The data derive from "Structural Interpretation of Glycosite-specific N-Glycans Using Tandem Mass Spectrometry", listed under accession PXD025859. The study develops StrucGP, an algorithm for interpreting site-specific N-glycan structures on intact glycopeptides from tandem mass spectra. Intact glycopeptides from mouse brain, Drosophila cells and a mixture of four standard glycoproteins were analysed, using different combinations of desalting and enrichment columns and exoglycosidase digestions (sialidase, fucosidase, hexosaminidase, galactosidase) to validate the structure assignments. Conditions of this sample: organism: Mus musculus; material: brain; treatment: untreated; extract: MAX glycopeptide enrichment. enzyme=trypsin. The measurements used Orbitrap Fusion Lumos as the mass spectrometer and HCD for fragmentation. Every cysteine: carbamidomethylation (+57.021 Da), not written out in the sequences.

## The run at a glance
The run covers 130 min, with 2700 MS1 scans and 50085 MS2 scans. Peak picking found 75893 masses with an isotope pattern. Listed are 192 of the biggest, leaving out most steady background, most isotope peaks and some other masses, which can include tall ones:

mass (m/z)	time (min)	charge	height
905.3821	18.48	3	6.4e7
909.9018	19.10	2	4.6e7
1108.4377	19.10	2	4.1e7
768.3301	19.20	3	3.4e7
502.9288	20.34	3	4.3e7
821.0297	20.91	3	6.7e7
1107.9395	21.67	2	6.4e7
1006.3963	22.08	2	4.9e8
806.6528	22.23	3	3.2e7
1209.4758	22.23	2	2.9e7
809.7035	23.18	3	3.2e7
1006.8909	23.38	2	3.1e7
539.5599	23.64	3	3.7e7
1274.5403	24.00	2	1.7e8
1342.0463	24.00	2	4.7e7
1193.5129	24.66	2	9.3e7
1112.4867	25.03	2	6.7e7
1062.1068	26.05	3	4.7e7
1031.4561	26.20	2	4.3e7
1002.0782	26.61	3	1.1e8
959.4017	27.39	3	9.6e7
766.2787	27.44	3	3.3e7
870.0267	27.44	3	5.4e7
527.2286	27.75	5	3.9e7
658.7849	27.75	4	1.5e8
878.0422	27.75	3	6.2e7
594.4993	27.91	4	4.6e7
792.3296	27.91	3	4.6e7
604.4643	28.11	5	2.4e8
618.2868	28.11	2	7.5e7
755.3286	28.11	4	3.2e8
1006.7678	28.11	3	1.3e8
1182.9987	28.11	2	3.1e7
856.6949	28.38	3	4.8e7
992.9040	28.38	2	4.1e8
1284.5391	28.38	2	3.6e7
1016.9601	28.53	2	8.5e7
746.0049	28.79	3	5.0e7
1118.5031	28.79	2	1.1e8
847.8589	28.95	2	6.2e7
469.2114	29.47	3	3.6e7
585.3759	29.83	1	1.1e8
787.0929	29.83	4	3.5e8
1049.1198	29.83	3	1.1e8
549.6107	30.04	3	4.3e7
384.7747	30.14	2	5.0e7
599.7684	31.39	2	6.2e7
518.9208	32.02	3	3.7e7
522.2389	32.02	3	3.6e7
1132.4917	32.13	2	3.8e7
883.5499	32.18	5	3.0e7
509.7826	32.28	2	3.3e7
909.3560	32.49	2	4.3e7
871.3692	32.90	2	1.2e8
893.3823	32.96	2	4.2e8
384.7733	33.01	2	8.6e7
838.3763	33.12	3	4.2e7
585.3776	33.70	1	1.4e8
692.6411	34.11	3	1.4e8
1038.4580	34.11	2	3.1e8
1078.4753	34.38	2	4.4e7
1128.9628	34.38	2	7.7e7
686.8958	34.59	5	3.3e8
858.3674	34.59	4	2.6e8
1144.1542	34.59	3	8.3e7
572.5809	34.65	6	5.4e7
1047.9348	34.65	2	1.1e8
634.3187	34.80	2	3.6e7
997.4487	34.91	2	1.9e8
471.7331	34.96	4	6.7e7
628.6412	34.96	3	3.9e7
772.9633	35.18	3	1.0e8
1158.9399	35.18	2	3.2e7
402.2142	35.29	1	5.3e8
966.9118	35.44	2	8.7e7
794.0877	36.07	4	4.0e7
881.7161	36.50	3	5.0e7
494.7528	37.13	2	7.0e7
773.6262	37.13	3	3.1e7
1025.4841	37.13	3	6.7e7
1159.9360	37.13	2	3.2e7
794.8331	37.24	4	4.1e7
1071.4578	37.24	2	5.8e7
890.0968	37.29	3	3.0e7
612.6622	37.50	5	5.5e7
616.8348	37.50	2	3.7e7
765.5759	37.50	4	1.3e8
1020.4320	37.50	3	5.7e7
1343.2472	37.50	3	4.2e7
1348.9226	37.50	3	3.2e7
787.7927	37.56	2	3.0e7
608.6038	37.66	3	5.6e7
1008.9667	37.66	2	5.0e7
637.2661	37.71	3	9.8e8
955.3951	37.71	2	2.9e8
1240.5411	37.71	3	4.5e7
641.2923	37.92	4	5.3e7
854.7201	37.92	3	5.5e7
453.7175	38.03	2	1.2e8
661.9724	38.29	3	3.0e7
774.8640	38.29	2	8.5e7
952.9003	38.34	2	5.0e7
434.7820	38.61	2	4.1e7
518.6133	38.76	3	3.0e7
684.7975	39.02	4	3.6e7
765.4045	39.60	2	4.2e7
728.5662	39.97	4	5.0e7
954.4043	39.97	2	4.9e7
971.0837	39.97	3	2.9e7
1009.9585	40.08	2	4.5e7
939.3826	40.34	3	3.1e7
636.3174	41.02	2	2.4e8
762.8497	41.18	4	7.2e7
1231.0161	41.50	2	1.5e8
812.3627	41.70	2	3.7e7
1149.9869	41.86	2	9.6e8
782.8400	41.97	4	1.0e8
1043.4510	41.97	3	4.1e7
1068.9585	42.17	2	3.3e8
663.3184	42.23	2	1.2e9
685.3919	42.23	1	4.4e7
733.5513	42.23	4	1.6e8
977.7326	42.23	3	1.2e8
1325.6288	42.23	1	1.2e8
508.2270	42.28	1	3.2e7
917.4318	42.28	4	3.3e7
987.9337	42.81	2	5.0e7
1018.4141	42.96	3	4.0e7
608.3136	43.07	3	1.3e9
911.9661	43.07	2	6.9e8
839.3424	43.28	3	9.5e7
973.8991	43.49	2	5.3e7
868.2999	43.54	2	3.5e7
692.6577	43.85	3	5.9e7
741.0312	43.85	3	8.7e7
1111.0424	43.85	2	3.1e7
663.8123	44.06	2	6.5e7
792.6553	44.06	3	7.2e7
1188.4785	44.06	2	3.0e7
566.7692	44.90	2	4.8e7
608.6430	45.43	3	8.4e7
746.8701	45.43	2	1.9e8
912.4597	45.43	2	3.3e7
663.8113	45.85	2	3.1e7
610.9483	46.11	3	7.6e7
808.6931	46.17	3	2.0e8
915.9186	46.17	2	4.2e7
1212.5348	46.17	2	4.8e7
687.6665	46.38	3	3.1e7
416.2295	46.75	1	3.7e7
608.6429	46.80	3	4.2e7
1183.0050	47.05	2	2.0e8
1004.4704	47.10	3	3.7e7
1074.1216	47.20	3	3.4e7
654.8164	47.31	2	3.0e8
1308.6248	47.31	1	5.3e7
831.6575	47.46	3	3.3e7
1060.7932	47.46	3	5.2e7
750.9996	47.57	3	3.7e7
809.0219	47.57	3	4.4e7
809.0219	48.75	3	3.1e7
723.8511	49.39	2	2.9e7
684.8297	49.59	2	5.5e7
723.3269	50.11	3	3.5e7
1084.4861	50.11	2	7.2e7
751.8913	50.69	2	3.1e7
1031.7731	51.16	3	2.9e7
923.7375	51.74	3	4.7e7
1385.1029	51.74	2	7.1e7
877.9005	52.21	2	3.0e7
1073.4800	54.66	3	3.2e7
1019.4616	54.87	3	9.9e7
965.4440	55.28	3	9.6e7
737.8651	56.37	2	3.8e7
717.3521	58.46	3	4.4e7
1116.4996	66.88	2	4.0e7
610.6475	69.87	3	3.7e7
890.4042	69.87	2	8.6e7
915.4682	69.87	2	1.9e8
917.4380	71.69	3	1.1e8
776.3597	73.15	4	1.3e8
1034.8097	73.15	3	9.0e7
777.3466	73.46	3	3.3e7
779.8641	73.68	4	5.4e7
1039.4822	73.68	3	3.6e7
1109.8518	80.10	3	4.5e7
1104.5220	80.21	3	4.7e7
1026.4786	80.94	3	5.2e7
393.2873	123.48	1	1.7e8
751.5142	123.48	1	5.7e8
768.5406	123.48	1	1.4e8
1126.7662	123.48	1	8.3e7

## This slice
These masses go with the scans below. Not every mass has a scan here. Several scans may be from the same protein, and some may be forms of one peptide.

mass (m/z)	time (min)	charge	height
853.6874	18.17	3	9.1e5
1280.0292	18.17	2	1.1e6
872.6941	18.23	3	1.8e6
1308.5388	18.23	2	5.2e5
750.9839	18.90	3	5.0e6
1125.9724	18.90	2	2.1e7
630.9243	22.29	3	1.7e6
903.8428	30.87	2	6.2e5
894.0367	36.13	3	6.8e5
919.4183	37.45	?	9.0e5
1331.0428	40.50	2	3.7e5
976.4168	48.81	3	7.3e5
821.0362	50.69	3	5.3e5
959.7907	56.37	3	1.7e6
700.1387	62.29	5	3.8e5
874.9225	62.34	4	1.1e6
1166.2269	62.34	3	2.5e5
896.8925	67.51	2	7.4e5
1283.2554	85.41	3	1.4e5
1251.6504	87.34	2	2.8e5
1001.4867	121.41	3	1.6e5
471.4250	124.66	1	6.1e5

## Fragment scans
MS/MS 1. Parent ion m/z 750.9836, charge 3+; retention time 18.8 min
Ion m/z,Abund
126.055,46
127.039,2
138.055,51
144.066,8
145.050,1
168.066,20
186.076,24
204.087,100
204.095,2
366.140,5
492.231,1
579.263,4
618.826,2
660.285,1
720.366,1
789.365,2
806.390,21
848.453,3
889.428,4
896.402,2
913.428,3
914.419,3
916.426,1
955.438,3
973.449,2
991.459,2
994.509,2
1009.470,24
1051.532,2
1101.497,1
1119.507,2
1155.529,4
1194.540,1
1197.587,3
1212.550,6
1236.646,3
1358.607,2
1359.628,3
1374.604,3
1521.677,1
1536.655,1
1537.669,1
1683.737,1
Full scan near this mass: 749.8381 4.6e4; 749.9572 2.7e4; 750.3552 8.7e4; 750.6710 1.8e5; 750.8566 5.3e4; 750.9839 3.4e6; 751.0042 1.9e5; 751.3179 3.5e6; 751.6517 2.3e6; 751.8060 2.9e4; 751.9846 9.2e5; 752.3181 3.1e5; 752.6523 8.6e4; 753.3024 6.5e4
Proposed peptide: N[Glycan:HexNAc4Hex3Fuc1]ISSEEK - 90%
Source protein: Neural cell adhesion molecule 1 (Ncam1, P13595)
Fragment annotation:
  204.087 oxonium HexNAc
  138.055 oxonium HexNAc fragment
  1009.470 Y1+
  186.076 oxonium HexNAc-H2O
  806.390 Y0+
  168.066 oxonium HexNAc-2H2O
  144.066 oxonium HexNAc fragment
  1212.550 Y2+
  366.140 oxonium HexHexNAc
  1155.529 Y1+Fuc+
  579.263 y5+
  1374.604 Y3+
  1358.607 Y2+Fuc+
  492.231 y4+
  1537.669 Y4+ isotope
  660.285 b6+
  1536.655 Y4+

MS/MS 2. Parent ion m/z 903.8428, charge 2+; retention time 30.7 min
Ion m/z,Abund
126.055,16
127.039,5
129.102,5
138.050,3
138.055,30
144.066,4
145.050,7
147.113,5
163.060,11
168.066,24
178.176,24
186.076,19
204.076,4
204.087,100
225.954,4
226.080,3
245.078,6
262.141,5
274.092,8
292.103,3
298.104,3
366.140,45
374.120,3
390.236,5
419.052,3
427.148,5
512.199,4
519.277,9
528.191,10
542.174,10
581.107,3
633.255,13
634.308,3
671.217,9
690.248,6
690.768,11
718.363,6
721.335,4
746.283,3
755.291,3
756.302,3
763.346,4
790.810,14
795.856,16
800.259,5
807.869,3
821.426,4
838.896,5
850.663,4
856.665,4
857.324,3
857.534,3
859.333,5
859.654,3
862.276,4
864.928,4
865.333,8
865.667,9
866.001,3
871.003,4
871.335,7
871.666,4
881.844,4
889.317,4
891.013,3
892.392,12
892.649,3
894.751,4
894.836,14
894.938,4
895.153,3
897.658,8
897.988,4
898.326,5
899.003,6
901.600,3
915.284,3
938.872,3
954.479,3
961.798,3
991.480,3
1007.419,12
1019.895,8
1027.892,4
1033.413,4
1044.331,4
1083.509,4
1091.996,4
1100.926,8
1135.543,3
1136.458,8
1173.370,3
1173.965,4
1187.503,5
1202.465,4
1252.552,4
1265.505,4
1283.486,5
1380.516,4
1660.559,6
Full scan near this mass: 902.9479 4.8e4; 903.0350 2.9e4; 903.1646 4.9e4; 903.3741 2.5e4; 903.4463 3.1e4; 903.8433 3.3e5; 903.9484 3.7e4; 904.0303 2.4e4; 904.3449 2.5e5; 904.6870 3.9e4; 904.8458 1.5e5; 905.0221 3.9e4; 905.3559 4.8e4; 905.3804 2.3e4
Proposed peptide: [Gln->pyro-Glu]-QDAEDEEDEEDEKDK - 99%
Source protein: Nuclear migration protein nudC (Nudc, O35685)
Fragment annotation:
  790.810 y13++
  894.836 precursor-H2O++
  633.255 y10++
  1007.419 y8+
  892.392 y7+
  690.768 y11++
  542.174 b5+
  519.277 y4+
  671.217 b6+
  1136.458 y9+
  1660.559 b14+
  390.236 y3+
  147.113 y1+
  262.141 y2+
  129.102 y1-H2O+
  800.259 b7+
  427.148 b4+
  763.346 y6+
  1265.505 y10+
  1044.331 b9+
  634.308 y5+
  746.283 y12-H2O++
  298.104 b3+
  374.120 int EDE
  1173.370 b10+
  915.284 b8+
  755.291 y12++

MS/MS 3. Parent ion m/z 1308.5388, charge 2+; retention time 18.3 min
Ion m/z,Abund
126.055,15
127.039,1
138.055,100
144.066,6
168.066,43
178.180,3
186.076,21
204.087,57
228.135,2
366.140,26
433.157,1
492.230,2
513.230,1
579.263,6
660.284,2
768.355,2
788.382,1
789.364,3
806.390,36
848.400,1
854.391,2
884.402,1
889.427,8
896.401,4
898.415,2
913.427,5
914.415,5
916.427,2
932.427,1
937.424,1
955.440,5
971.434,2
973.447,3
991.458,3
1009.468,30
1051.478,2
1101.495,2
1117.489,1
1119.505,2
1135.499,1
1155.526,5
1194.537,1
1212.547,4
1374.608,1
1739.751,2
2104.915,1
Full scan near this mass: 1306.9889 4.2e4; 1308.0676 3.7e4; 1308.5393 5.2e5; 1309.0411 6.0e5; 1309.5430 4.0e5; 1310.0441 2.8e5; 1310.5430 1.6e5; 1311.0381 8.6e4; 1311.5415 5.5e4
Proposed peptide: N[Glycan:HexNAc5Hex4Fuc1]ISSEEK - 90%
Source protein: Neural cell adhesion molecule 1 (Ncam1, P13595)
Fragment annotation:
  138.055 oxonium HexNAc fragment
  204.087 oxonium HexNAc
  168.066 oxonium HexNAc-2H2O
  806.390 Y0+
  1009.468 Y1+
  366.140 oxonium HexHexNAc
  186.076 oxonium HexNAc-H2O
  144.066 oxonium HexNAc fragment
  579.263 y5+
  1155.526 Y1+Fuc+
  1212.547 Y2+
  492.230 y4+
  228.135 b2+
  660.284 b6+
  513.230 b5-H2O+
  1374.608 Y3+
  433.157 int SSEE

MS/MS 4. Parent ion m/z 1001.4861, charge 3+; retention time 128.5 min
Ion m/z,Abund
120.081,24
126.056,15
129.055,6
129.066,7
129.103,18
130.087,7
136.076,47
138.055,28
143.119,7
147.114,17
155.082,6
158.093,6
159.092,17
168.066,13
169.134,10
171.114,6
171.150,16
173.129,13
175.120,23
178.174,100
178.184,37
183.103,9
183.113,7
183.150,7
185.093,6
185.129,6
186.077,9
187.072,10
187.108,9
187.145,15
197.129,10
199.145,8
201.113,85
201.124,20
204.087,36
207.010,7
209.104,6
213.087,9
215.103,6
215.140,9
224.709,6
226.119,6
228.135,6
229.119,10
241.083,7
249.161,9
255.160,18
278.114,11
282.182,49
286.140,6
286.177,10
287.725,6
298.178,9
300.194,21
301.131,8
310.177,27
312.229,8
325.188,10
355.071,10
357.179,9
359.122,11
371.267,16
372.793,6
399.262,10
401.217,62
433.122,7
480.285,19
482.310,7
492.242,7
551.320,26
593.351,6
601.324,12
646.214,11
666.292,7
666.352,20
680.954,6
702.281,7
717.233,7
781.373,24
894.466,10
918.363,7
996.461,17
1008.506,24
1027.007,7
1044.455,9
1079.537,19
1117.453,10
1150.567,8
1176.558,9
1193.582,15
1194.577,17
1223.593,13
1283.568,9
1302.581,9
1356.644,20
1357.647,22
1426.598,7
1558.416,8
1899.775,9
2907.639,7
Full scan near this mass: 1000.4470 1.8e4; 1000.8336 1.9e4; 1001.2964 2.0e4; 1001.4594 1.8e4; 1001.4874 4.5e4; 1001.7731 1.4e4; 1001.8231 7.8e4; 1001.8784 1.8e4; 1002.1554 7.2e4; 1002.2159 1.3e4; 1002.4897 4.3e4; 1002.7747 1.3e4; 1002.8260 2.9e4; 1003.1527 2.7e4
Proposed peptide: ISVVWNDDDSSTLTIYNANIDDAGIYK - 99%
Source protein: Neural cell adhesion molecule 1 (Ncam1, P13595)
Fragment annotation:
  282.182 b3-H2O+
  136.076 immonium Y
  310.177 y2+
  551.320 y5+
  781.373 y7+
  1008.506 y9+
  1357.647 y12+ isotope
  300.194 b3+
  201.124 b2+
  666.352 y6+
  1356.644 y12+
  1079.537 y10+
  480.285 y4+
  129.103 y1-H2O+
  147.114 y1+
  159.092 immonium W
  1194.577 y11+ isotope
  371.267 a4+
  1193.582 y11+
  173.129 a2+
  359.122 int DDAG
  399.262 b4+
  894.466 y8+
  286.177 int SVV
  357.179 int DAGI
  1044.455 b9+
  1302.581 y23++
  1176.558 y11-NH3+
  130.087 y1-NH3+
  183.113 b2-H2O+
  433.122 int DDDS

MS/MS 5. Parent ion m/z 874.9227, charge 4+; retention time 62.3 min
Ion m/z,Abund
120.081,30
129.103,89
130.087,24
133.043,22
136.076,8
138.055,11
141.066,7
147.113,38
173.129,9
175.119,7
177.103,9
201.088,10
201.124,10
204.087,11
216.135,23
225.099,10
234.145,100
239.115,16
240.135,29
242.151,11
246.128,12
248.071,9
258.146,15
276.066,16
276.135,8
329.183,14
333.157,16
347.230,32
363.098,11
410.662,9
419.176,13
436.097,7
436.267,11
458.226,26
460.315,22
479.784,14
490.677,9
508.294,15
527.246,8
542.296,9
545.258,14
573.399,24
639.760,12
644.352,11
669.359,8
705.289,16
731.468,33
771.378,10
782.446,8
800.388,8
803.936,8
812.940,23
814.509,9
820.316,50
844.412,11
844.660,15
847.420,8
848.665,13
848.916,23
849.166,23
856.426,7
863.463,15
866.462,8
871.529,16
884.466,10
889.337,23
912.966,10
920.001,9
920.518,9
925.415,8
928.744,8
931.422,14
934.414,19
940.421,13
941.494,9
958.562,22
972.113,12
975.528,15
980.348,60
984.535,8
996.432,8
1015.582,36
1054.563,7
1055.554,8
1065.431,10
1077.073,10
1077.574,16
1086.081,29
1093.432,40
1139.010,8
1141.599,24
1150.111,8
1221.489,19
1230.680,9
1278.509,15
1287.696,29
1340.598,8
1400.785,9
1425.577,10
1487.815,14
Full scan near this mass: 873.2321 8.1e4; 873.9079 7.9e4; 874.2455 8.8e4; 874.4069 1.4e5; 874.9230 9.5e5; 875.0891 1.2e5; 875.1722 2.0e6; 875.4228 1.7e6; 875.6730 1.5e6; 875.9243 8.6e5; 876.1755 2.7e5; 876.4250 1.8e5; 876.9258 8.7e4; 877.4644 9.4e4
Proposed peptide: KEAKSCDCLQGFQLTHSLGGGTDSGMGTLLISK - 90%
Source protein: Tubulin beta chain (LOC533307, A0ABI0NQK9, Bos taurus)
Fragment annotation:
  234.145 y2+
  129.103 y1-H2O+
  147.113 y1+
  731.468 y7+
  347.230 y3+
  120.081 immonium F
  240.135 b2-H2O+
  573.399 y5+
  130.087 y1-NH3+
  216.135 y2-H2O+
  133.043 immonium C(cam)
  460.315 y4+
  333.157 int QGF
  258.146 b2+
  329.183 b3+
  363.098 int SCD
  436.097 int CDC

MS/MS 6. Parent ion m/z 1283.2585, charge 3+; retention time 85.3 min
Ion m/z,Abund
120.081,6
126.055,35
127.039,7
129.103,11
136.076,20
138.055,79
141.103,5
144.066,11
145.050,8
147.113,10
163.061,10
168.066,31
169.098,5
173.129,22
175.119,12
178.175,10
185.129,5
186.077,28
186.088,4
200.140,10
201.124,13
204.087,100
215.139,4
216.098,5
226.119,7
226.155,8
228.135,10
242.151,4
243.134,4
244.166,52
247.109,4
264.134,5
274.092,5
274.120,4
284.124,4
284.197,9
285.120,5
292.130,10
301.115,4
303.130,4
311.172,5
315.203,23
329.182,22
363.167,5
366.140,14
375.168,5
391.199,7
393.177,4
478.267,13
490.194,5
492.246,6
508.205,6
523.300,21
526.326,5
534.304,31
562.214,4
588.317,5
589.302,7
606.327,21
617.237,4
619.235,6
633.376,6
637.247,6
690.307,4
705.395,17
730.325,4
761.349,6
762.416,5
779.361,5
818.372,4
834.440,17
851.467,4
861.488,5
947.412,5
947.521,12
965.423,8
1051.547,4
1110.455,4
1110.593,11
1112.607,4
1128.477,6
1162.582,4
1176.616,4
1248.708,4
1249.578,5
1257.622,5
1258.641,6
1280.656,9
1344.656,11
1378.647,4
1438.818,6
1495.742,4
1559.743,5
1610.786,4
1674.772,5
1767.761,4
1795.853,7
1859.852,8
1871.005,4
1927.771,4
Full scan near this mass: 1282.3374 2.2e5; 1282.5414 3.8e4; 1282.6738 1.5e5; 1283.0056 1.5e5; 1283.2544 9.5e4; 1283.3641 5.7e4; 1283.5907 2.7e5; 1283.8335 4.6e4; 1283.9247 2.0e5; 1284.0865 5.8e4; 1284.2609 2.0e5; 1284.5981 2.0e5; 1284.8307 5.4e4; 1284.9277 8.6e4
Proposed peptide: SIQYTDAGEYICTASNTIGQDSQSM[Oxidation]YLEVQYAPK - 99%
Source protein: a variant or close relative of Neural cell adhesion molecule 1 (Ncam1, P13595)
Fragment annotation:
  244.166 y2+
  315.203 y3+
  329.182 b3+
  173.129 a2+
  606.327 y5+
  136.076 immonium Y
  705.395 y6+
  834.440 y7+
  201.124 b2+
  478.267 y4+
  947.521 y8+
  1344.656 y11+
  1110.593 y9+
  129.103 y1-H2O+
  147.113 y1+
  1280.656 y11-CH4SO+
  226.155 y2-H2O+
  1859.852 y16+
  965.423 b9+
  1795.853 y16-CH4SO+
  589.302 y5-NH3+
  391.199 int VQY
  1128.477 b10+
  508.205 int QYTD
  761.349 b7-H2O+
  492.246 b4+
  947.412 b9-H2O+
  375.168 int ICT
  1257.622 y10+
  311.172 b3-H2O+
  1559.743 y13+
  779.361 b7+
  285.120 int SNT-H2O
  363.167 int QYA
  1674.772 y14+
  1495.742 y13-CH4SO+
  301.115 int GQD
  303.130 int SNT
  393.177 int QYT
  818.372 b8-H2O+
  690.307 b6-H2O+

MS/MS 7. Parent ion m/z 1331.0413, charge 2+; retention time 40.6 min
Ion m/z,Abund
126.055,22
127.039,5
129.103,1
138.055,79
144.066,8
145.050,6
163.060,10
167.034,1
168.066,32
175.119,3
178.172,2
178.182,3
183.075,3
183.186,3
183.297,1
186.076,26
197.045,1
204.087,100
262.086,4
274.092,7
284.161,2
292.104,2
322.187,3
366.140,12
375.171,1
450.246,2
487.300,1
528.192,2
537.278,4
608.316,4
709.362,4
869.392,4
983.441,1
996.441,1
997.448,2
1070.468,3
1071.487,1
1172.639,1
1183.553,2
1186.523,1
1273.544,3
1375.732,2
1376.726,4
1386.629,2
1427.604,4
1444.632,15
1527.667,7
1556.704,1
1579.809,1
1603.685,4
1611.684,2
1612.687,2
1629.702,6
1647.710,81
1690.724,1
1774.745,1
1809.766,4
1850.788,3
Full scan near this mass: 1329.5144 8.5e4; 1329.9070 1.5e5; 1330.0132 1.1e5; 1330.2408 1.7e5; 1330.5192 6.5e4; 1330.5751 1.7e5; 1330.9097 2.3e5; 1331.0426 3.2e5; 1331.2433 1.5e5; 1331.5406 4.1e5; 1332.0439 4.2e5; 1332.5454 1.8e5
Proposed peptide: TCLSNCTASQFR carrying about 1216 Da of N-glycan of unsettled composition - 90%
Source protein: Low-density lipoprotein receptor-related protein 1B (Lrp1b, Q9JI18)
Fragment annotation:
  204.087 oxonium HexNAc
  1647.710 Y1+
  138.055 oxonium HexNAc fragment
  168.066 oxonium HexNAc-2H2O
  186.076 oxonium HexNAc-H2O
  1444.632 Y0+
  366.140 oxonium HexHexNAc
  144.066 oxonium HexNAc fragment
  262.086 b2+
  537.278 y4+
  709.362 y6+
  608.316 y5+
  869.392 y7+
  1070.468 y9+
  1850.788 Y2+
  175.119 y1+
  322.187 y2+
  1183.553 y10+
  528.192 oxonium Hex2HexNAc
  450.246 y3+
  983.441 y8+
  375.171 b3+

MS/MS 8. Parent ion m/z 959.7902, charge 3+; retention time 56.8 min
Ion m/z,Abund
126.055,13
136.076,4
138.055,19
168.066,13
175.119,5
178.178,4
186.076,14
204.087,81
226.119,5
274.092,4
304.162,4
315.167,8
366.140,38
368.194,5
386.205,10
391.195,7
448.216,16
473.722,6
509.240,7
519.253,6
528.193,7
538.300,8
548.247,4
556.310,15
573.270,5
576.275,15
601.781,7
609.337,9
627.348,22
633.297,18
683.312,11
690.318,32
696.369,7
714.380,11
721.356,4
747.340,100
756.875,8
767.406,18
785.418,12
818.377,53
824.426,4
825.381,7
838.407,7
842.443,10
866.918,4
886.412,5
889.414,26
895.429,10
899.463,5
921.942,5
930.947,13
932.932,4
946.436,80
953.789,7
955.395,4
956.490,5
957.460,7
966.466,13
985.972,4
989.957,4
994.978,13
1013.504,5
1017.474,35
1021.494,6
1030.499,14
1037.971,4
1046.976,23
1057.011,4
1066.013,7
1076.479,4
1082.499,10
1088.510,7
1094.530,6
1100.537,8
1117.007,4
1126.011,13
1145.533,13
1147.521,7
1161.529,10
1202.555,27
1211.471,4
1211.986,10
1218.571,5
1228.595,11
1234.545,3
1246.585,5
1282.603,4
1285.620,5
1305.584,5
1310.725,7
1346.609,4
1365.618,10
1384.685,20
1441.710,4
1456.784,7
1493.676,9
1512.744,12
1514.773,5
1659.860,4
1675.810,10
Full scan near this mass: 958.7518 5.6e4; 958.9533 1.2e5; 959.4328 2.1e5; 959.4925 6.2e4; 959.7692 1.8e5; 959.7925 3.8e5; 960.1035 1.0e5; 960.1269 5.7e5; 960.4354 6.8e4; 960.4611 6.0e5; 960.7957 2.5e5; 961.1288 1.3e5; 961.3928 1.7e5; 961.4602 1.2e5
Proposed peptide: no peptide assigned

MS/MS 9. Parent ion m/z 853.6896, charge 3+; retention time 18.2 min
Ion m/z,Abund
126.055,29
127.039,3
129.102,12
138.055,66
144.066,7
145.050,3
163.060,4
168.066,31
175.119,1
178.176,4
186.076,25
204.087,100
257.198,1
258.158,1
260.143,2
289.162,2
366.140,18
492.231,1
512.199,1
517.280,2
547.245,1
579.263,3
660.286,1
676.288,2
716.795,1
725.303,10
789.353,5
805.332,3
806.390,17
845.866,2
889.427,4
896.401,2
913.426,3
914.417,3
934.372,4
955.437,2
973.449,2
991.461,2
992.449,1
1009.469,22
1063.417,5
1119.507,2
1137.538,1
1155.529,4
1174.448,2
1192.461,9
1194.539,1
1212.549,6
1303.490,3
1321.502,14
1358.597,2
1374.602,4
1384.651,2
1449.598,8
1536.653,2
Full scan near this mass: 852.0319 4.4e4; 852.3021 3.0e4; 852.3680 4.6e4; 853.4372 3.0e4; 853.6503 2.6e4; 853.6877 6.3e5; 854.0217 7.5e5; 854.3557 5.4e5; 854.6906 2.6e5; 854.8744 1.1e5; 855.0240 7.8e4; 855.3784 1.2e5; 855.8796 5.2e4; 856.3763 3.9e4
Proposed peptide: NISSEEK with an N-glycan of about 1753 Da, composition not settled - 90%
Source protein: Neural cell adhesion molecule 1 (Ncam1, P13595)
Fragment annotation:
  204.087 oxonium HexNAc
  138.055 oxonium HexNAc fragment
  168.066 oxonium HexNAc-2H2O
  186.076 oxonium HexNAc-H2O
  1009.469 Y1+
  366.140 oxonium HexHexNAc
  806.390 Y0+
  129.102 y1-H2O+
  144.066 oxonium HexNAc fragment
  1212.549 Y2+
  1155.529 Y1+Fuc+
  1374.602 Y3+
  579.263 y5+
  1536.653 Y4+
  1358.597 Y2+Fuc+
  512.199 oxonium HexHexNAcFuc
  492.231 y4+
  660.286 b6+

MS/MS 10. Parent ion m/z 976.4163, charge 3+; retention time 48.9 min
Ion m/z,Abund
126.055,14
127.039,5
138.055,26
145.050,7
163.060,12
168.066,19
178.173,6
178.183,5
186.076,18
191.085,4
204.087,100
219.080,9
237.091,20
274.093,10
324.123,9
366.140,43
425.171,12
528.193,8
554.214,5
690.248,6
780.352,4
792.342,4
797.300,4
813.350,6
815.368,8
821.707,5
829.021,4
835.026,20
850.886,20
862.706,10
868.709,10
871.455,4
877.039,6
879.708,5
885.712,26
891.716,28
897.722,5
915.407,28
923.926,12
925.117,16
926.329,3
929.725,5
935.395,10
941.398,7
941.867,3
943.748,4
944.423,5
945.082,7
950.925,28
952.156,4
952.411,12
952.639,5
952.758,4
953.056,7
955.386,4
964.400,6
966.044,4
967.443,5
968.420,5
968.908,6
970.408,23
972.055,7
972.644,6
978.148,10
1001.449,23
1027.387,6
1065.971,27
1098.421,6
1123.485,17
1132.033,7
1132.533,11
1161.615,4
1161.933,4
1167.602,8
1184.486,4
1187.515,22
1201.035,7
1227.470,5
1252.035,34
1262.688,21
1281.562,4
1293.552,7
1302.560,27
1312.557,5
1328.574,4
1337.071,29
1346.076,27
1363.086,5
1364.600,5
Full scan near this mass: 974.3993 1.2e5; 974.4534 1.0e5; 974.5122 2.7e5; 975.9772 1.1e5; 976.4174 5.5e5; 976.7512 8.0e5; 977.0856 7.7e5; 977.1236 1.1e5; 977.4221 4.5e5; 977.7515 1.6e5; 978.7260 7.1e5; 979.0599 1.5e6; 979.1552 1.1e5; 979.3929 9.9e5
Proposed peptide: SEEKPETVEEEDRAAEATEDQETSMS - 90%
Source protein: Caytaxin (Atcay, Q8BHE3)
Fragment annotation:
  1252.035 b22++
  1337.071 b24-H2O++
  950.925 b17++
  915.407 b16++
  1346.076 b24++
  1065.971 b19++
  1302.560 b23++
  1001.449 b18++
  970.408 precursor-H2O+++
  1187.515 b21++
  850.886 b15++
  237.091 y2+
  1123.485 b20++
  425.171 y4+
  324.123 y3+
  219.080 y2-H2O+
  815.368 b14++
  1293.552 b23-H2O++
  1098.421 y10+
  1027.387 y9+
  554.214 y5+
  1227.470 y11+
  797.300 y7+

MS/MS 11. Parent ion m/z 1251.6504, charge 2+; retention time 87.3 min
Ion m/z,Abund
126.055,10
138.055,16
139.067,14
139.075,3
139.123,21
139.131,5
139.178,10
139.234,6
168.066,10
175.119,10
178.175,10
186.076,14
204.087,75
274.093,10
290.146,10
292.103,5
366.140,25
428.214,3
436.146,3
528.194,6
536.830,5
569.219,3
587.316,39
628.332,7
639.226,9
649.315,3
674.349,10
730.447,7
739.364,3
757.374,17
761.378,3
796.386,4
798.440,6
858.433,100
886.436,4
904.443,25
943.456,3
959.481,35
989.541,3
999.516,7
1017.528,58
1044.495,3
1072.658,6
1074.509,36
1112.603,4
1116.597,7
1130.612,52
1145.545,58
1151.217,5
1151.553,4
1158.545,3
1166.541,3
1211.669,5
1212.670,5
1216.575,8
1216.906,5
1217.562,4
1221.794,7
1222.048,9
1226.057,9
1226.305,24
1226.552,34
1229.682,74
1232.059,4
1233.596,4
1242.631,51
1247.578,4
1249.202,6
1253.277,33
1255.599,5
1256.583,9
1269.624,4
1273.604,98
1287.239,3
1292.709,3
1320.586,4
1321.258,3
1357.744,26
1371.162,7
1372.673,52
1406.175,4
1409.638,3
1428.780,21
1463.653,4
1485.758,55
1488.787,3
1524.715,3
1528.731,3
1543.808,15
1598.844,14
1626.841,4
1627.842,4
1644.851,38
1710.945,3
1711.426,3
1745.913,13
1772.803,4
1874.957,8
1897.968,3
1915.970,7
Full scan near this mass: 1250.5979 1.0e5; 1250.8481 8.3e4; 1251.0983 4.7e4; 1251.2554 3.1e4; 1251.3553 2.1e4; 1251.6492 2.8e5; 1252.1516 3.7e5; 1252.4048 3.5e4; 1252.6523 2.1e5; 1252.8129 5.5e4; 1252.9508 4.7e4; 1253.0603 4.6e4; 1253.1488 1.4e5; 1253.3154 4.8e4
Proposed peptide: IGQESLEFILVQADTPSSPSIDR - 99%
Source protein: Neural cell adhesion molecule 1 (Ncam1, P13595)
Fragment annotation:
  858.433 y8+
  1273.604 y12+
  1229.682 b11+
  1017.528 b9+
  1145.545 y11+
  1485.758 y14+
  1372.673 y13+
  1130.612 b10+
  1242.631 precursor-H2O++
  587.316 y5+
  1644.851 b15+
  1074.509 y10+
  959.481 y9+
  1357.744 b12+
  904.443 b8+
  1428.780 b13+
  757.374 b7+
  1543.808 b14+
  1598.844 y15+
  1745.913 y16+
  290.146 y2+
  175.119 y1+
  674.349 y6+
  1256.583 y12-NH3+
  1874.957 y17+
  1915.970 b18+
  999.516 b9-H2O+
  628.332 b6+
  1212.670 b11-H2O+ isotope
  1211.669 b11-H2O+
  1255.599 y12-H2O+
  1627.842 b15-H2O+ isotope
  1112.603 b10-H2O+
  1626.841 b15-H2O+
  886.436 b8-H2O+
  739.364 b7-H2O+
  1897.968 b18-H2O+
  428.214 b4+
  761.378 y7+

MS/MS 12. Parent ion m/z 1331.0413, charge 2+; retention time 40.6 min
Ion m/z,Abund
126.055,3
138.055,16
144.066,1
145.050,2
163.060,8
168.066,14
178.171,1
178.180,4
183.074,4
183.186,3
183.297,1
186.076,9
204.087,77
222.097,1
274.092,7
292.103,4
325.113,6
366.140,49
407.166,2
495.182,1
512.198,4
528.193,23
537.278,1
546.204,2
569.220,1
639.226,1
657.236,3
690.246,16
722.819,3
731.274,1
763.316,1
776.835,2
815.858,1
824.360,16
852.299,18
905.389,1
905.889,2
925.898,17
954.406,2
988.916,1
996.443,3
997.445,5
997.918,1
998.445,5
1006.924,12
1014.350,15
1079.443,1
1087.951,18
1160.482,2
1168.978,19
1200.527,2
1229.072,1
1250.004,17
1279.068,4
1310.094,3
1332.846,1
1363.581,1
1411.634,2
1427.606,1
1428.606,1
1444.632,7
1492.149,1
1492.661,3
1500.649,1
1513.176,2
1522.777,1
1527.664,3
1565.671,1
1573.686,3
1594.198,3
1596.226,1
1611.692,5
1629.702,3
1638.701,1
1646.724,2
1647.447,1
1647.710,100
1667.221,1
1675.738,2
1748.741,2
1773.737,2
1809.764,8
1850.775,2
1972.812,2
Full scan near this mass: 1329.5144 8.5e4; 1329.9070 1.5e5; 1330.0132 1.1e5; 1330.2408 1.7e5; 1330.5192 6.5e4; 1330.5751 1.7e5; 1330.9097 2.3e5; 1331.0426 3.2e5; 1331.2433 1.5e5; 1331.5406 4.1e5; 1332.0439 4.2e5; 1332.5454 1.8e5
Proposed peptide: no confident match

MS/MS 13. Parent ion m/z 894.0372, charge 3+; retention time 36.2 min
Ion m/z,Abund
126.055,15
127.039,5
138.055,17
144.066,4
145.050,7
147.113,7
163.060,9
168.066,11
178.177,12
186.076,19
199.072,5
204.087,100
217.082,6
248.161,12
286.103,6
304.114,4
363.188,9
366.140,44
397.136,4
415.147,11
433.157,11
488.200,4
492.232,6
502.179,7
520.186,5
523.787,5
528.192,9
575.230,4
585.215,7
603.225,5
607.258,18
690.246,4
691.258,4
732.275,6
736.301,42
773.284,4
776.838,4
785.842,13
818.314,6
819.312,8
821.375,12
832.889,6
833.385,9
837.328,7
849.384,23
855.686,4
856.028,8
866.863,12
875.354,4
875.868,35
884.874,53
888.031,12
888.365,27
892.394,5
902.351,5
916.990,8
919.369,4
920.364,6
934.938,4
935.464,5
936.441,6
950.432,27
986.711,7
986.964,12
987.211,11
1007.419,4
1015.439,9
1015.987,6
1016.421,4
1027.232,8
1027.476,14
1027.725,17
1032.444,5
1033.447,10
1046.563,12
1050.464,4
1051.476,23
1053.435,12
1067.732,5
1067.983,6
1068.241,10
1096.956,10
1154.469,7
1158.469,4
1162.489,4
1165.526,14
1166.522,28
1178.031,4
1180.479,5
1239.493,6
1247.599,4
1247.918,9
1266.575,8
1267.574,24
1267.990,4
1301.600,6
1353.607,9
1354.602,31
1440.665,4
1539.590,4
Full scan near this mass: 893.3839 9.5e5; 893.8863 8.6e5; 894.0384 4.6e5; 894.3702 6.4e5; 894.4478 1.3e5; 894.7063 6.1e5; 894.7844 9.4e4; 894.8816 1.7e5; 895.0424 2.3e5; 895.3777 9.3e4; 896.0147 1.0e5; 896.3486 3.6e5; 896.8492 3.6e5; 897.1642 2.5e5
Relative to scan 2, the neutral mass is about 873.42 Da heavier. Recurring here: that scan's y1+, y7+ and y8+.
Proposed peptide: N[Deamidated]GSLDSPGKQDAEDEEDEEDEKDK - 70%
Source protein: Nuclear migration protein nudC (Nudc, O35685), if the peptide is right
Fragment annotation:
  888.365 precursor-NH3+++
  888.031 precursor-H2O+++
  1053.435 y18++
  1096.956 y19++
  1154.469 y20++
  147.113 y1+
  892.394 y7+
  1007.419 y8+
  575.230 b6+
  488.200 b5+

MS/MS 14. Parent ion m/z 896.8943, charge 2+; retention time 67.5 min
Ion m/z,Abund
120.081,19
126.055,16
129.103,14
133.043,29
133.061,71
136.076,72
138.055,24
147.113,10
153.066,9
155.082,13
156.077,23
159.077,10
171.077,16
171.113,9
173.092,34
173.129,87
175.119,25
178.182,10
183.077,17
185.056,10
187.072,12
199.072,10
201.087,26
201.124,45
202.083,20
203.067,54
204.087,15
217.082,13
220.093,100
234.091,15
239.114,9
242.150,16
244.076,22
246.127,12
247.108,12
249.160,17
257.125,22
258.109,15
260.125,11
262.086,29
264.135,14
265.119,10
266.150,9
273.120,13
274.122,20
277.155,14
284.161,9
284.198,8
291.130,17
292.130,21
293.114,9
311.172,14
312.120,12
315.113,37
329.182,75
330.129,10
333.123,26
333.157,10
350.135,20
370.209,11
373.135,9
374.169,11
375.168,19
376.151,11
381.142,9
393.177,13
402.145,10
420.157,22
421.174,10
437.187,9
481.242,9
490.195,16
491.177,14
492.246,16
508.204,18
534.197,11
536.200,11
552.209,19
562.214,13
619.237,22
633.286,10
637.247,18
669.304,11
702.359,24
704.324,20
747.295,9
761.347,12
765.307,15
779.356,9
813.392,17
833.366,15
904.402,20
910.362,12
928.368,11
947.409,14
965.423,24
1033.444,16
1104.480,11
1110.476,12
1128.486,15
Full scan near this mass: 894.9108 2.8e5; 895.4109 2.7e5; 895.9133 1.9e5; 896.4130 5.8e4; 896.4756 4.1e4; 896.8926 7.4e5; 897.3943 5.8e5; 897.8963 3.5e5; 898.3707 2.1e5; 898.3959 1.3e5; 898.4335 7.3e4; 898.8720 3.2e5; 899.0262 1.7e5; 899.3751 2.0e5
Relative to scan 6, the neutral mass is about 2054.98 Da lighter. Recurring here: scan 6's b2+, b3+, b4+, b7+, b9+ and b10+.
Proposed peptide: SIQYTDAGEYICTASN - 99%
Source protein: Neural cell adhesion molecule 1 (Ncam1, P13595)
Fragment annotation:
  220.093 y2+
  173.129 a2+
  329.182 b3+
  136.076 immonium Y
  133.061 y1+
  203.067 y2-NH3+
  201.124 b2+
  315.113 int CTA-H2O
  133.043 immonium C(cam)
  333.123 int CTA
  965.423 b9+
  420.157 int CTAS
  350.135 int GEY
  202.083 y2-H2O+
  375.168 int ICT
  552.209 y5+
  508.204 int QYTD
  291.130 y3+
  492.246 b4+
  258.109 int AGE
  1128.486 b10+
  311.172 b3-H2O+
  947.409 b9-H2O+
  393.177 int QYT
  273.120 y3-H2O+
  761.347 b7-H2O+
  1110.476 b10-H2O+
  374.169 y4-H2O+
  534.197 y5-H2O+
  260.125 int TAS
  421.174 int AGEY
  437.187 int YIC
  779.356 b7+
  373.135 int DAGE

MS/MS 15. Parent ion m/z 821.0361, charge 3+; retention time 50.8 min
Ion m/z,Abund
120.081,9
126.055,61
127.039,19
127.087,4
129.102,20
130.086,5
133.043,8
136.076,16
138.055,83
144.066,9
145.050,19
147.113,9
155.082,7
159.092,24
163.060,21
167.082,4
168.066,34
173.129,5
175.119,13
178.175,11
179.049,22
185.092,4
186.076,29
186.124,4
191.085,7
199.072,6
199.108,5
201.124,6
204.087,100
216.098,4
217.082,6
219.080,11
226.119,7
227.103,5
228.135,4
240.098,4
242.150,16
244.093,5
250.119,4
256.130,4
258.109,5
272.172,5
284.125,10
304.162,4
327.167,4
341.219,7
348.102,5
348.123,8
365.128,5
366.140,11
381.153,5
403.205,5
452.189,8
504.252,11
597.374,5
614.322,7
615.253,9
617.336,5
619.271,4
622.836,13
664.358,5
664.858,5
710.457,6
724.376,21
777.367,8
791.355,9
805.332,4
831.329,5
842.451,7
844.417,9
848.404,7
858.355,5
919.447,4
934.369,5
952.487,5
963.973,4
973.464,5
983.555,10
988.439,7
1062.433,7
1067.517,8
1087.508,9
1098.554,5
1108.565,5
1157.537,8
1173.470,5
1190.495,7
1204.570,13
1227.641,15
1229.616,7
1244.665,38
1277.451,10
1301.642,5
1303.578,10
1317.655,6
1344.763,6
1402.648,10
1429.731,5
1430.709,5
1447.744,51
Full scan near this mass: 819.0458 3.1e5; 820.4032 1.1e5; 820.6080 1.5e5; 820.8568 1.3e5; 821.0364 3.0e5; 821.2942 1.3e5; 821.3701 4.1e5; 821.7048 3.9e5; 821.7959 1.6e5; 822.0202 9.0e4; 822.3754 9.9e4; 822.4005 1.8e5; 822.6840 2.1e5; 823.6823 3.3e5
Proposed peptide: FN[Glycan:HexNAc2Hex5]GTDIHSLIK - 90%
Source protein: Low-density lipoprotein receptor-related protein 1B (Lrp1b, Q9JI18)
Fragment annotation:
  204.087 oxonium HexNAc
  138.055 oxonium HexNAc fragment
  1447.744 Y1+
  1244.665 Y0+
  168.066 oxonium HexNAc-2H2O
  186.076 oxonium HexNAc-H2O
  724.376 Y1++
  129.102 y1-H2O+
  622.836 Y0++
  366.140 oxonium HexHexNAc
  983.555 y9+
  144.066 oxonium HexNAc fragment
  120.081 immonium F
  147.113 y1+
  710.457 y6+
  597.374 y5+
  130.086 y1-NH3+
  1098.554 b10+

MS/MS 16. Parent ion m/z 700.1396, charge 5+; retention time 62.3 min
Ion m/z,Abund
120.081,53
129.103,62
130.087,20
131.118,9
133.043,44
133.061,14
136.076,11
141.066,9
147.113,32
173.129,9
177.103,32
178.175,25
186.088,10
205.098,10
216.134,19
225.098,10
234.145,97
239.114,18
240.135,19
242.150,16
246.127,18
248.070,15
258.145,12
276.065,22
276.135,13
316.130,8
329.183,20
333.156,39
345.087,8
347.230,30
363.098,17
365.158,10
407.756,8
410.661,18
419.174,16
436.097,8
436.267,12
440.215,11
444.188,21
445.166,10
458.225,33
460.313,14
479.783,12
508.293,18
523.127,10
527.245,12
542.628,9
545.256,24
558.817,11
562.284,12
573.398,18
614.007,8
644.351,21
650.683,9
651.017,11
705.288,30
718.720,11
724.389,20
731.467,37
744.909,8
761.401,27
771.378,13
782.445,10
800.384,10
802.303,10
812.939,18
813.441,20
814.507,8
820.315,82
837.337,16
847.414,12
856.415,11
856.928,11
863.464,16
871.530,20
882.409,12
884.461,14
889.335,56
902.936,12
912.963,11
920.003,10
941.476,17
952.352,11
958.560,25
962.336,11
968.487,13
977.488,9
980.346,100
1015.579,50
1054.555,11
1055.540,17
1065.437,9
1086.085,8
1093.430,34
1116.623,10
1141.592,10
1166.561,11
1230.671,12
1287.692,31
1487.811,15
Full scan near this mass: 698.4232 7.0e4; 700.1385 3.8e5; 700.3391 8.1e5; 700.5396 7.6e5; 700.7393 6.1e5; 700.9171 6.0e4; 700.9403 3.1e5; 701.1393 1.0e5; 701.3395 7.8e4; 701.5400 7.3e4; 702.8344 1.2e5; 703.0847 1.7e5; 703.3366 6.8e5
The same neutral mass as scan 5, in a different charge state and at about the same time. The peaks in common include that scan's b2+, b3+, y1+, y2+, y3+, y4+, y5+ and y7+.
Proposed peptide: KEAKSCDCLQGFQLTHSLGGGTDSGMGTLLISK - 90%
Source protein: Tubulin beta chain (LOC533307, A0ABI0NQK9, Bos taurus)
Fragment annotation:
  234.145 y2+
  129.103 y1-H2O+
  120.081 immonium F
  133.043 immonium C(cam)
  731.467 y7+
  147.113 y1+
  347.230 y3+
  130.087 y1-NH3+
  329.183 b3+
  216.134 y2-H2O+
  240.135 b2-H2O+
  573.398 y5+
  460.313 y4+
  258.145 b2+

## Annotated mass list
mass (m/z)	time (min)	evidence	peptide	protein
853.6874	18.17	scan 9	NISSEEK with an N-glycan of about 1753 Da, composition not settled	Ncam1
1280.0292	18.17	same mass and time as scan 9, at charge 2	NISSEEK, glycosylated (about 1753 Da of glycan, composition uncertain)	Ncam1
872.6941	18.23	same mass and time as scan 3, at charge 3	N[Glycan:HexNAc5Hex4Fuc1]ISSEEK	Ncam1
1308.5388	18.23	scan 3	N[Glycan:HexNAc5Hex4Fuc1]ISSEEK	Ncam1
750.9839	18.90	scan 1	N[Glycan:HexNAc4Hex3Fuc1]ISSEEK	Ncam1
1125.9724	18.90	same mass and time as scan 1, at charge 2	N[Glycan:HexNAc4Hex3Fuc1]ISSEEK	Ncam1
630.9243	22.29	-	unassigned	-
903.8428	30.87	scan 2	[Gln->pyro-Glu]-QDAEDEEDEEDEKDK	Nudc
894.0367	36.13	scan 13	N[Deamidated]GSLDSPGKQDAEDEEDEEDEKDK (uncertain)	Nudc, if the peptide is right
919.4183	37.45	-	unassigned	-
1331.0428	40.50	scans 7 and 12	TCLSNCTASQFR plus an N-glycan near 1216 Da; its composition is open	Lrp1b
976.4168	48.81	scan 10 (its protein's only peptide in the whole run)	SEEKPETVEEEDRAAEATEDQETSMS	Atcay (rests on one peptide)
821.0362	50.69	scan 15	FN[Glycan:HexNAc2Hex5]GTDIHSLIK	Lrp1b
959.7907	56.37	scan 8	unassigned	-
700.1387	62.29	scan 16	KEAKSCDCLQGFQLTHSLGGGTDSGMGTLLISK	Tubulin beta chain (A0ABI0NQK9)
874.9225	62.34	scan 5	KEAKSCDCLQGFQLTHSLGGGTDSGMGTLLISK	Tubulin beta chain (A0ABI0NQK9)
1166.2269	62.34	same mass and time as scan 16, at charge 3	KEAKSCDCLQGFQLTHSLGGGTDSGMGTLLISK	Tubulin beta chain (A0ABI0NQK9)
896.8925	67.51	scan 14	SIQYTDAGEYICTASN	Ncam1
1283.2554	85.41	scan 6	SIQYTDAGEYICTASNTIGQDSQSM[Oxidation]YLEVQYAPK	a variant or close relative of Ncam1
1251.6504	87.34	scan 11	IGQESLEFILVQADTPSSPSIDR	Ncam1
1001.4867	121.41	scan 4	ISVVWNDDDSSTLTIYNANIDDAGIYK	Ncam1
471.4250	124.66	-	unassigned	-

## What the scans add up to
- Scans 1, 3, 4, 6, 9, 11 and 14: 5 peptides of Neural cell adhesion molecule 1 (Ncam1, P13595) or of its close relatives.
- Scans 7 and 15: 2 peptides of Low-density lipoprotein receptor-related protein 1B (Lrp1b, Q9JI18). These scans cover residues 442-452 and 3312-3323 of its 4599 residues.